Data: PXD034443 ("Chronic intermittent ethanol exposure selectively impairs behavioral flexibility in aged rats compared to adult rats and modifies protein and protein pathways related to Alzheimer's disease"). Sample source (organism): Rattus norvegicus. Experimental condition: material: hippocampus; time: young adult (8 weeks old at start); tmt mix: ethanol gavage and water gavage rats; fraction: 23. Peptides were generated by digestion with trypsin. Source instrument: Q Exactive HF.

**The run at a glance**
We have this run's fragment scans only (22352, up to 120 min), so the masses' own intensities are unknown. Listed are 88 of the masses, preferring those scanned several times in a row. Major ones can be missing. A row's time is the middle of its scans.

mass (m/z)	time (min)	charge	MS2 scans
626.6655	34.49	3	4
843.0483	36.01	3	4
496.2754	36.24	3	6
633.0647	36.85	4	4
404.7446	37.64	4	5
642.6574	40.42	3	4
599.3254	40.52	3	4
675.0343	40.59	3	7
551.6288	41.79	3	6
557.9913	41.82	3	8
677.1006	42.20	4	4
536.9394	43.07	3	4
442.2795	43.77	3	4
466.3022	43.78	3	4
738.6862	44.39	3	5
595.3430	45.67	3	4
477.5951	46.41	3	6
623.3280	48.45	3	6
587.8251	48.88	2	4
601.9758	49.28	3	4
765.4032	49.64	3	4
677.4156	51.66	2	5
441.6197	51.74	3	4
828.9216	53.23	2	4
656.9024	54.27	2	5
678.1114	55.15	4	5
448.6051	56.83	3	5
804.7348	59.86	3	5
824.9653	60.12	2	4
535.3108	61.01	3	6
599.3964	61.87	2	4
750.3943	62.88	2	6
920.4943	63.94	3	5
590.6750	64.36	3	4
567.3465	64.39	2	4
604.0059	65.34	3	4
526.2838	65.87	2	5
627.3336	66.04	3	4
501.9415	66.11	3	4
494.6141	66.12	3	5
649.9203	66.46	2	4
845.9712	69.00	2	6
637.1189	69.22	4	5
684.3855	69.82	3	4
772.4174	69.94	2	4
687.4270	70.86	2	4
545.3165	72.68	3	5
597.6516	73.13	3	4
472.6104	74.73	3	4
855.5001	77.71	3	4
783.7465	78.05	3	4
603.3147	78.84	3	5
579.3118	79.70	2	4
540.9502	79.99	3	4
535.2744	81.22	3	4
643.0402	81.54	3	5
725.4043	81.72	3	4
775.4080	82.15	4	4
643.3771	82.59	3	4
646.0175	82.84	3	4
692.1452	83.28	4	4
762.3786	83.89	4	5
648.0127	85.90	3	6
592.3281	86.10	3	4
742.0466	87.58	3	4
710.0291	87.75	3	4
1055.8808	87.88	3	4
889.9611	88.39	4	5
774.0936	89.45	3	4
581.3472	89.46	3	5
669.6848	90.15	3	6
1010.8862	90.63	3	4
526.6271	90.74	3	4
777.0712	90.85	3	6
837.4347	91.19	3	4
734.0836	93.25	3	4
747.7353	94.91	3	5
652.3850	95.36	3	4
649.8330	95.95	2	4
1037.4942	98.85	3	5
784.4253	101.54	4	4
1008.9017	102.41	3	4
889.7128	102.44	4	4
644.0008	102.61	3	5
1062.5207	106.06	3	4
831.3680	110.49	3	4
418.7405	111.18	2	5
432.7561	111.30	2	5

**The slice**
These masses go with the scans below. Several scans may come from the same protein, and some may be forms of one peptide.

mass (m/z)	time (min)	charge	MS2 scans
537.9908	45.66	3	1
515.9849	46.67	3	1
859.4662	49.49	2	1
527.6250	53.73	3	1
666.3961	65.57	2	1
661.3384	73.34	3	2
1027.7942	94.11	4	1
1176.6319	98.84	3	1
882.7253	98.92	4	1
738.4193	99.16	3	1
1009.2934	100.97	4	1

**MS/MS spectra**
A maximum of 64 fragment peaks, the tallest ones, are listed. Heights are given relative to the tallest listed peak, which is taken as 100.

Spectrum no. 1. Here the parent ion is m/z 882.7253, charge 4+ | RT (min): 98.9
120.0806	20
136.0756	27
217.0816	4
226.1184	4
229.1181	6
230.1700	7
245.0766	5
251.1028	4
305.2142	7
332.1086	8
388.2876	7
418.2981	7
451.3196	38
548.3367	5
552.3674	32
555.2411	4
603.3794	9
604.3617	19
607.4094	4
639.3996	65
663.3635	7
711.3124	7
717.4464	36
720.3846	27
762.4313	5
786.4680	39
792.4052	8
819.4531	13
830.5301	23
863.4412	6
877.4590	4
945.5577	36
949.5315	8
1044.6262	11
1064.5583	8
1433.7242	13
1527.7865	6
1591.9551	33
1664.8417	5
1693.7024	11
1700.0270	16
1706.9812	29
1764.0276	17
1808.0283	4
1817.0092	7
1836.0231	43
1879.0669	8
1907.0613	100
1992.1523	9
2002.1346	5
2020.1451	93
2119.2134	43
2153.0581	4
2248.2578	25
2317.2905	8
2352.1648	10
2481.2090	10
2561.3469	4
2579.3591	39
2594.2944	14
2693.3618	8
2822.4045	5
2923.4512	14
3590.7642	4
Assigned peaks: y1 (451.3196); y2 (552.3674); y3 (639.3996); y4 (786.4680); y5 (949.5315); y6 (1064.5583); b1 (418.2981); b3 (604.3617); b4 (717.4464); b5 (830.5301); b6 (945.5577); b7 (1044.6262); b9 (1591.9551); b10 (1706.9812); b11 (1836.0231); b12 (1907.0613); b13 (2020.1451); b14 (2119.2134); b15 (2248.2578); b18 (2579.3591); b13-H2O (2002.1346); b16-H2O (2317.2905); b18-H2O (2561.3469); a11 (1808.0283); a12 (1879.0669); a13 (1992.1523); int(ES) (217.0816); int(DL) (229.1181); int(DE) (245.0766); int(SED) (332.1086); int(DK[TMTpro]) (548.3367); int(DK[TMTpro]D) (663.3635); int(DVDK[TMTpro]) (762.4313); int(DK[TMTpro]DE) (792.4052); Imm-F (120.0806); Imm-Y (136.0756); whole tag (305.2142)
Matches:
- [TMTpro]-LADLLDVDK[TMTpro]DEALVESEDYFSTK[TMTpro] (confidence 99%)

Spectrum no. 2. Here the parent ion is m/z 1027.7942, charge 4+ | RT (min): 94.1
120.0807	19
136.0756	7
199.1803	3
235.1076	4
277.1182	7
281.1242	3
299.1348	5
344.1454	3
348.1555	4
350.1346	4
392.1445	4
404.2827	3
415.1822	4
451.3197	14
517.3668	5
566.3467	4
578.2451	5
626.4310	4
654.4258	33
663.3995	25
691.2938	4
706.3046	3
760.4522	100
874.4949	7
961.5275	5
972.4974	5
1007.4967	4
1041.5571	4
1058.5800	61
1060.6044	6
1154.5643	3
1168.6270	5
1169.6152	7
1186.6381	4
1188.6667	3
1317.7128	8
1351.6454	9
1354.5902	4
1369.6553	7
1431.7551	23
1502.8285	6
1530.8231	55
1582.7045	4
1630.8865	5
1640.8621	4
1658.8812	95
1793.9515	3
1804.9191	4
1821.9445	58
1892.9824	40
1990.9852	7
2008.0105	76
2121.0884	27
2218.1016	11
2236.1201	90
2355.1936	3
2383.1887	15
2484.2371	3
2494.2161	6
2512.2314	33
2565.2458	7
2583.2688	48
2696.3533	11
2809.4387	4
Assigned peaks: y1 (451.3197); y2 (566.3467); y3 (663.3995); y4 (760.4522); y5 (874.4949); y6 (961.5275); y7 (1058.5800); y8 (1186.6381); b1 (404.2827); b2 (517.3668); b3 (654.4258); b7 (1060.6044); b8 (1188.6667); b9 (1317.7128); b10 (1431.7551); b11 (1530.8231); b12 (1658.8812); b13 (1821.9445); b14 (1892.9824); b15 (2008.0105); b16 (2121.0884); b17 (2236.1201); b18 (2383.1887); b19 (2512.2314); b20 (2583.2688); b21 (2696.3533); b22 (2809.4387); y7-NH3 (1041.5571); y8-H2O (1168.6270); y8-NH3 (1169.6152); b12-H2O (1640.8621); b13-NH3 (1804.9191); b15-NH3 (1990.9852); b17-H2O (2218.1016); b19-H2O (2494.2161); b20-H2O (2565.2458); a3 (626.4310); a11 (1502.8285); a12 (1630.8865); a13 (1793.9515); a18 (2355.1936); a19 (2484.2371); int(YA) (235.1076); int(FE) (277.1182); int(PSN-H2O) (281.1242); int(PSN) (299.1348); int(DLD) (344.1454); int(FEA) (348.1555); int(YAD) (350.1346); int(DFE) (392.1445); int(ADLD) (415.1822); Imm-F (120.0807); Imm-Y (136.0756)
Matches:
- [TMTpro]-VLHPPPDQENVQYADLDFEAILLQPSNPPDK[TMTpro] (confidence 99%)

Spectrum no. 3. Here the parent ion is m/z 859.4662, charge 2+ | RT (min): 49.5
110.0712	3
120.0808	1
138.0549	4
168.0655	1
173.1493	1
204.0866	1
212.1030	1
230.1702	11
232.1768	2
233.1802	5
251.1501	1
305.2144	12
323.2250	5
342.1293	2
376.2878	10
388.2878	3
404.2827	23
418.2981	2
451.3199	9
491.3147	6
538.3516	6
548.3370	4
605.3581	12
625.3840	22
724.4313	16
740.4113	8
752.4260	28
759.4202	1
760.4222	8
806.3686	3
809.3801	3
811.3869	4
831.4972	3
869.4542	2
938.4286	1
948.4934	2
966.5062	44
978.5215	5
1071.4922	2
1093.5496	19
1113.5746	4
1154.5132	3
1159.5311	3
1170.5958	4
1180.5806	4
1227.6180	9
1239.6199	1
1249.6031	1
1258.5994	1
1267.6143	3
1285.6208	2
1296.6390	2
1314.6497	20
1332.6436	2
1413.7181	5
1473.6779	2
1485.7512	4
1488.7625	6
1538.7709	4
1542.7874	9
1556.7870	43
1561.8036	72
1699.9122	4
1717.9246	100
Assigned peaks: y1 (451.3199); y2 (538.3516); y3 (625.3840); y4 (740.4113); y5 (869.4542); y6 (966.5062); y7 (1113.5746); y8 (1170.5958); y9 (1227.6180); y10 (1314.6497); b1 (404.2827); b2 (491.3147); b3 (548.3370); b4 (605.3581); b5 (752.4260); b7 (978.5215); b8 (1093.5496); b9 (1180.5806); b10 (1267.6143); y6-H2O (948.4934); y10-H2O (1296.6390); b10-H2O (1249.6031); a1 (376.2878); a5 (724.4313); a10 (1239.6199); precursor (1717.9246); int(PED) (342.1293); Imm-F (120.0808); whole tag (305.2144)
Matches:
- [TMTpro]-VSGGFPEDSSK[TMTpro] (confidence 99%)

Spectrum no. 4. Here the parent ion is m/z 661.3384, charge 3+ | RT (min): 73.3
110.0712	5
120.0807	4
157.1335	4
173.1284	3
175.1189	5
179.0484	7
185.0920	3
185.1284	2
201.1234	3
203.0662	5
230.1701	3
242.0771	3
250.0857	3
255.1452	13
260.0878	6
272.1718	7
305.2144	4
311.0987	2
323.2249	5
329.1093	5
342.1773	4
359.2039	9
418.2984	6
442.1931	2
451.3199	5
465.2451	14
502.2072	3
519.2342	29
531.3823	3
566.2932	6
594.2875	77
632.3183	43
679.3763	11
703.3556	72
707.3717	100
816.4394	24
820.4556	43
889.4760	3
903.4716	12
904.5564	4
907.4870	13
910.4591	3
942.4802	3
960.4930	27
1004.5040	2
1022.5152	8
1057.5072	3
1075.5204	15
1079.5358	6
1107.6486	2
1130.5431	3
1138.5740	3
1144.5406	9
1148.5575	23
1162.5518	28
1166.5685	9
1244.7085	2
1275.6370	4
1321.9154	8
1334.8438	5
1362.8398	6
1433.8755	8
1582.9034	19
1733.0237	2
Assigned peaks: y1 (175.1189); y2 (272.1718); y3 (359.2039); y4 (519.2342); y5 (632.3183); y6 (703.3556); y7 (816.4394); y8 (903.4716); y9 (960.4930); y10 (1075.5204); y11 (1162.5518); y12 (1275.6370); b1 (465.2451); b2 (594.2875); b3 (707.3717); b4 (820.4556); b5 (907.4870); b6 (1022.5152); b7 (1079.5358); b8 (1166.5685); y2-NH3 (255.1452); y3-NH3 (342.1773); y4-NH3 (502.2072); y9-H2O (942.4802); y10-H2O (1057.5072); y11-H2O (1144.5406); b5-H2O (889.4760); b6-H2O (1004.5040); b8-H2O (1148.5575); a2 (566.2932); a3 (679.3763); a8 (1138.5740); int(LA-CO) (157.1335); int(LS-CO) (173.1284); int(SP) (185.0920); int(LA) (185.1284); int(LS) (201.1234); int(SD) (203.0662); int(SDG-H2O) (242.0771); int(SDG) (260.0878); whole tag (305.2144)
Matches:
- [TMTpro]-C[Carbamidomethyl]ELLSDGSLAIC[Carbamidomethyl]SPR (confidence 99%)

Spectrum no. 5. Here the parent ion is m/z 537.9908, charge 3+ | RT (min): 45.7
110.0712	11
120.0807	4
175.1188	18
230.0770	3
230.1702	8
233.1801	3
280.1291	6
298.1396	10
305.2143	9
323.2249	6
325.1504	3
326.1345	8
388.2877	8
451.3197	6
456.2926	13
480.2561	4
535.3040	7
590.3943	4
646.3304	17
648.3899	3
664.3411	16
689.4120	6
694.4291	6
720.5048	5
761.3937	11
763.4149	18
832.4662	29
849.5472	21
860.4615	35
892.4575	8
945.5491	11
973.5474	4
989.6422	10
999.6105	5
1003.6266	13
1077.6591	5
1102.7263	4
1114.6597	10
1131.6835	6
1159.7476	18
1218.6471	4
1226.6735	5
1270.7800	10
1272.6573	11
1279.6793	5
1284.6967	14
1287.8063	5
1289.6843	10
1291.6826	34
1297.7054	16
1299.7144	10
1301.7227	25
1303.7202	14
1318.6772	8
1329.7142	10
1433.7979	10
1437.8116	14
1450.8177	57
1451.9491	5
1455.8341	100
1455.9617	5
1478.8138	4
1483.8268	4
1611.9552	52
Assigned peaks: y1 (175.1188); y3 (720.5048); y4 (849.5472); y6 (1077.6591); b2 (535.3040); b3 (648.3899); b4 (763.4149); b5 (892.4575); y2-NH3 (590.3943); precursor (1611.9552); whole tag (305.2143)
Matches:
- [TMTpro]-TELDELK[TMTpro]R (confidence 90%)

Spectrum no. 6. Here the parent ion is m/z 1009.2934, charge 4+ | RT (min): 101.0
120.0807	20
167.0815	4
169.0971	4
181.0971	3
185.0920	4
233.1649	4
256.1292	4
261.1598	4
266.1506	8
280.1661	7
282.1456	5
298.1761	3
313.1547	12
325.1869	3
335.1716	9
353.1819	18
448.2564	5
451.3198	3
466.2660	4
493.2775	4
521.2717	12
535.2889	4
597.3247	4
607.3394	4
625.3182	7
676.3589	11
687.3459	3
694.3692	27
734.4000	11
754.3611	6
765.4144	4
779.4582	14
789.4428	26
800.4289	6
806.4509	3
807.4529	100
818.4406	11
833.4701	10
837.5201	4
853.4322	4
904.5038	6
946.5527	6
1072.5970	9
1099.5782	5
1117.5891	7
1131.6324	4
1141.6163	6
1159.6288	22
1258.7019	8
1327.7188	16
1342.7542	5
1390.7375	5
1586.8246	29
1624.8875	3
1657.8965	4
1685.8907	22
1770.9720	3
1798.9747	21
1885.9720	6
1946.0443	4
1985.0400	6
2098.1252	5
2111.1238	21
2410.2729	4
Assigned peaks: y2 (313.1547); y8 (1258.7019); y16 (2111.1238); y19 (2410.2729); b4 (607.3394); b5 (694.3692); b6 (807.4529); b7 (904.5038); b9 (1072.5970); b10 (1159.6288); b12 (1327.7188); b15 (1624.8875); b5-H2O (676.3589); b6-H2O (789.4428); b10-H2O (1141.6163); a6 (779.4582); a10 (1131.6324); int(SP-H2O) (167.0815); int(PA) (169.0971); int(SP) (185.0920); int(IF-CO) (233.1649); int(PAS) (256.1292); int(IF) (261.1598); int(PPA) (266.1506); int(SLP-H2O) (280.1661); int(SLP) (298.1761); int(PPAS) (353.1819); int(PAPSL) (466.2660); int(PPASPA) (521.2717); int(PSLPTT) (597.3247); int(PPTITD) (625.3182); int(GK[TMTpro]ED) (734.4000); Imm-F (120.0807)
Matches:
- [TMTpro]-SGGTSLPPASPAPSLPTTPPTITDEVGK[TMTpro]EDVIFF (confidence 90%)

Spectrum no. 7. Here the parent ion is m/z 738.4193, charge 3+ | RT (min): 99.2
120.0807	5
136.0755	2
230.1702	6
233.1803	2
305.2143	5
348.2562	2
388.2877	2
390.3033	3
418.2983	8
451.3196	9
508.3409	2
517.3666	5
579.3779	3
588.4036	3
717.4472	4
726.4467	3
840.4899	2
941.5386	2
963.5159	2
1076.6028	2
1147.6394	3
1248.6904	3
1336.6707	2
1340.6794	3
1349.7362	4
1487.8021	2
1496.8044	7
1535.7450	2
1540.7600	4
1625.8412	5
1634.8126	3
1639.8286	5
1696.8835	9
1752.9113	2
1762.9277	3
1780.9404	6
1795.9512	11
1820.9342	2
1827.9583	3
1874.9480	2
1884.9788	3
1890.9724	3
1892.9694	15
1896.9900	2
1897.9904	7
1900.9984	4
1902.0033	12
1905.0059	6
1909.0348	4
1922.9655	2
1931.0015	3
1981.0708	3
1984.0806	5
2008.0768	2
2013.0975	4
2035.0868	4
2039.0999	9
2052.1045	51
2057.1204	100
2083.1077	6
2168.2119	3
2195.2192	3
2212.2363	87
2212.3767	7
Assigned peaks: none made
Matches: unidentified

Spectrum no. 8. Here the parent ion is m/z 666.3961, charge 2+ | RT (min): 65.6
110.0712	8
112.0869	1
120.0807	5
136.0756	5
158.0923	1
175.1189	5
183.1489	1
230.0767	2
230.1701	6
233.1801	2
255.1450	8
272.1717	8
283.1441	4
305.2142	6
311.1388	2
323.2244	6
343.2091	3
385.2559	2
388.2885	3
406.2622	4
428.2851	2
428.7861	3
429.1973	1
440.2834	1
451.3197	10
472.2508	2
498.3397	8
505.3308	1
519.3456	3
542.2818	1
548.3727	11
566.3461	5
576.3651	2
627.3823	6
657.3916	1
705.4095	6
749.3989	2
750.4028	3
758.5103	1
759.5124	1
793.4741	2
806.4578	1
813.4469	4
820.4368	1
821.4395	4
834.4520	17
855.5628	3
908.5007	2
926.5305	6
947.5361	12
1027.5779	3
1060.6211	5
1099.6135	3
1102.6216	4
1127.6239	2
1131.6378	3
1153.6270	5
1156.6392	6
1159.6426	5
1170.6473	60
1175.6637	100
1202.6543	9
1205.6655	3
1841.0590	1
Assigned peaks: y1 (175.1189); y2 (272.1717); y3 (385.2559); y4 (498.3397); y5 (627.3823); y7 (813.4469); y8 (926.5305); b1 (406.2622); b2 (519.3456); b3 (576.3651); b4 (705.4095); b5 (834.4520); b6 (947.5361); b7 (1060.6211); y1-NH3 (158.0923); y2-NH3 (255.1450); a3 (548.3727); a5 (806.4578); precursor-H2O^2 (657.3916); int(IGEE) (429.1973); Imm-R-NH3 (112.0869); whole tag (305.2142)
Matches:
- [TMTpro]-TIGEELLPR (confidence 99%)

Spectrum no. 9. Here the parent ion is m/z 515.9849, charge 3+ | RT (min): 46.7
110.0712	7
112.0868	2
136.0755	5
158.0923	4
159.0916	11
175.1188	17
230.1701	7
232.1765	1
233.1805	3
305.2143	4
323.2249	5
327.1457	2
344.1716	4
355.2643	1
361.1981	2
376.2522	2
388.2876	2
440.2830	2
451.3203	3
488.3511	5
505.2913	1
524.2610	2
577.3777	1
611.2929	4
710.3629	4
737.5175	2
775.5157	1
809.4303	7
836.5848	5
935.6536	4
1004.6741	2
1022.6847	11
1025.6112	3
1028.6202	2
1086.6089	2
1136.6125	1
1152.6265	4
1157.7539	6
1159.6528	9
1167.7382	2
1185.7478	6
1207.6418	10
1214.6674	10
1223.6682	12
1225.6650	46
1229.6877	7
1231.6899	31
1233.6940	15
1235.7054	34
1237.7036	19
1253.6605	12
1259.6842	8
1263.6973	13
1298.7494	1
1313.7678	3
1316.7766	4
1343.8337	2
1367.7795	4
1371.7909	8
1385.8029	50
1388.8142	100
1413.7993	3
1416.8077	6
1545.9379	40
Assigned peaks: y1 (175.1188); y2 (361.1981); y3 (524.2610); y4 (611.2929); y5 (710.3629); y6 (809.4303); b1 (737.5175); b2 (836.5848); b3 (935.6536); b4 (1022.6847); b5 (1185.7478); y1-NH3 (158.0923); y2-NH3 (344.1716); b4-H2O (1004.6741); b5-H2O (1167.7382); a5 (1157.7539); precursor (1545.9379); Imm-R-NH3 (112.0868); Imm-Y (136.0755); Imm-W (159.0916); whole tag (305.2143)
Matches:
- [TMTpro]-K[TMTpro]VVSYWR (confidence 90%)

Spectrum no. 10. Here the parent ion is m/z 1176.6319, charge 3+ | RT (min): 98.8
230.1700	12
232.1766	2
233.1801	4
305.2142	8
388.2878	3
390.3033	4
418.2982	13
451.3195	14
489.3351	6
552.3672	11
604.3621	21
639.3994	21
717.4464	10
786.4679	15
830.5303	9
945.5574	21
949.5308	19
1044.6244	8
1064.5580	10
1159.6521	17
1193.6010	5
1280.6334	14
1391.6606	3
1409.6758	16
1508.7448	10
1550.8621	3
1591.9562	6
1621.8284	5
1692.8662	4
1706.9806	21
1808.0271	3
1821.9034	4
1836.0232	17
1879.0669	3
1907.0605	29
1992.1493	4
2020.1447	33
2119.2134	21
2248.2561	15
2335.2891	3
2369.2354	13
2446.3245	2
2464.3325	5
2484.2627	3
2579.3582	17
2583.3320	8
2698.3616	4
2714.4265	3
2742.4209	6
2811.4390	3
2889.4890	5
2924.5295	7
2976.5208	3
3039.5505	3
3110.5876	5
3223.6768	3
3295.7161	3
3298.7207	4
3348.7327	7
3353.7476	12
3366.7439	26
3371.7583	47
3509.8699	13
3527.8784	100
Same neutral mass as scan 1, in a different charge state and at about the same time. Shared peaks include scan 1's b15, b18, y1, y2, y3, y4, y5 and y6.
Assigned peaks: y1 (451.3195); y2 (552.3672); y3 (639.3994); y4 (786.4679); y5 (949.5308); y6 (1064.5580); y7 (1193.6010); y8 (1280.6334); y9 (1409.6758); y10 (1508.7448); y11 (1621.8284); y12 (1692.8662); y13 (1821.9034); y15 (2369.2354); y16 (2484.2627); y17 (2583.3320); y18 (2698.3616); y19 (2811.4390); y20 (2924.5295); y21 (3039.5505); y22 (3110.5876); b1 (418.2982); b2 (489.3351); b3 (604.3621); b4 (717.4464); b5 (830.5303); b6 (945.5574); b7 (1044.6244); b8 (1159.6521); b9 (1591.9562); b10 (1706.9806); b11 (1836.0232); b12 (1907.0605); b13 (2020.1447); b14 (2119.2134); b15 (2248.2561); b16 (2335.2891); b17 (2464.3325); b18 (2579.3582); b19 (2742.4209); b20 (2889.4890); b21 (2976.5208); y9-H2O (1391.6606); b17-H2O (2446.3245); a1 (390.3033); a11 (1808.0271); a12 (1879.0669); a13 (1992.1493); a19 (2714.4265); precursor (3527.8784); whole tag (305.2142)
Matches:
- [TMTpro]-LADLLDVDK[TMTpro]DEALVESEDYFSTK[TMTpro] (confidence 99%)

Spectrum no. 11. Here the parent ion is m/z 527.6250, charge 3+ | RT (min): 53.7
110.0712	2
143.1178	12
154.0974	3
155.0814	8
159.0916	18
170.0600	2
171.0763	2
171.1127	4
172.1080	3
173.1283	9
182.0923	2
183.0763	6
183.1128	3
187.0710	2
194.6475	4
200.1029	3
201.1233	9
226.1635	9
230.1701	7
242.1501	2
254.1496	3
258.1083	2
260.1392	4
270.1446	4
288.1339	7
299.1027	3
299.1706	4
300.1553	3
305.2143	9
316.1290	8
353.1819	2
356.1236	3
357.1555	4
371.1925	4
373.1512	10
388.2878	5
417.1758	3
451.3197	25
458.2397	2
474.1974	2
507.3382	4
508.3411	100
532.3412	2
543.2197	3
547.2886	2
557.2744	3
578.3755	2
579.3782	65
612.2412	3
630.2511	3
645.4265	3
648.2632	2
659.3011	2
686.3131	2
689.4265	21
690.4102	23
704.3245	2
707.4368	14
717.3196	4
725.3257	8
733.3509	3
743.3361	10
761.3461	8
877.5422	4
Assigned peaks: y1 (451.3197); y1^2 (226.1635); y2 (508.3411); y3 (579.3782); y4 (707.4368); y6 (877.5422); b2 (201.1233); b6 (704.3245); b7 (761.3461); y4-H2O (689.4265); y4-NH3 (690.4102); b2-H2O (183.1128); b3-H2O (270.1446); b4-H2O (371.1925); b5-H2O (557.2744); b6-H2O (686.3131); b7-H2O (743.3361); a2 (173.1283); a7 (733.3509); int(GI-CO) (143.1178); int(GI) (171.1127); int(QA-CO) (172.1080); int(EG) (187.0710); int(QA) (200.1029); int(IQ) (242.1501); int(TW-CO) (260.1392); int(TW) (288.1339); int(GIQ) (299.1706); int(EGI) (300.1553); int(WE) (316.1290); int(WEG) (373.1512); int(TWE) (417.1758); int(TWEG) (474.1974); Imm-W (159.0916); whole tag (305.2143)
Matches:
- LSSTWEGIQAGK[TMTpro] (confidence 99%)

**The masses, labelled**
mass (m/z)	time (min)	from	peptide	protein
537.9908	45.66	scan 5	[TMTpro]-TELDELK[TMTpro]R	Hip1
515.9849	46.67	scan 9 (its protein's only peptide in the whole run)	[TMTpro]-K[TMTpro]VVSYWR	Ephx1 (rests on one peptide)
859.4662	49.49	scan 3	[TMTpro]-VSGGFPEDSSK[TMTpro]	Stx7
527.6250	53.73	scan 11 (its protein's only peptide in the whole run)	LSSTWEGIQAGK[TMTpro]	Taldo1 (rests on one peptide)
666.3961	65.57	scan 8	[TMTpro]-TIGEELLPR	Hip1
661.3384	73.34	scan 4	[TMTpro]-C[Carbamidomethyl]ELLSDGSLAIC[Carbamidomethyl]SPR	Apeh
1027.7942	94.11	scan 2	[TMTpro]-VLHPPPDQENVQYADLDFEAILLQPSNPPDK[TMTpro]	Apeh
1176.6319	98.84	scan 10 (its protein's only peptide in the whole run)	[TMTpro]-LADLLDVDK[TMTpro]DEALVESEDYFSTK[TMTpro]	Trappc10 (rests on one peptide)
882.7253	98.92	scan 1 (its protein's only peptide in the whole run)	[TMTpro]-LADLLDVDK[TMTpro]DEALVESEDYFSTK[TMTpro]	Trappc10 (rests on one peptide)
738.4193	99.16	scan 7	unknown	-
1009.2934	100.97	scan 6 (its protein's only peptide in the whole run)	[TMTpro]-SGGTSLPPASPAPSLPTTPPTITDEVGK[TMTpro]EDVIFF	Arhgef18 (rests on one peptide)

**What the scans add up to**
- Scans 2 and 4: 2 peptides of Acylamino-acid-releasing enzyme (Apeh, P13676). These scans cover residues 292-306 and 467-497 of its 732 residues.
- Scans 5 and 8: 2 peptides of Huntingtin interacting protein 1 (Hip1, A0ABK0LGQ7). These scans cover residues 446-453 and 774-782 of its 1049 residues.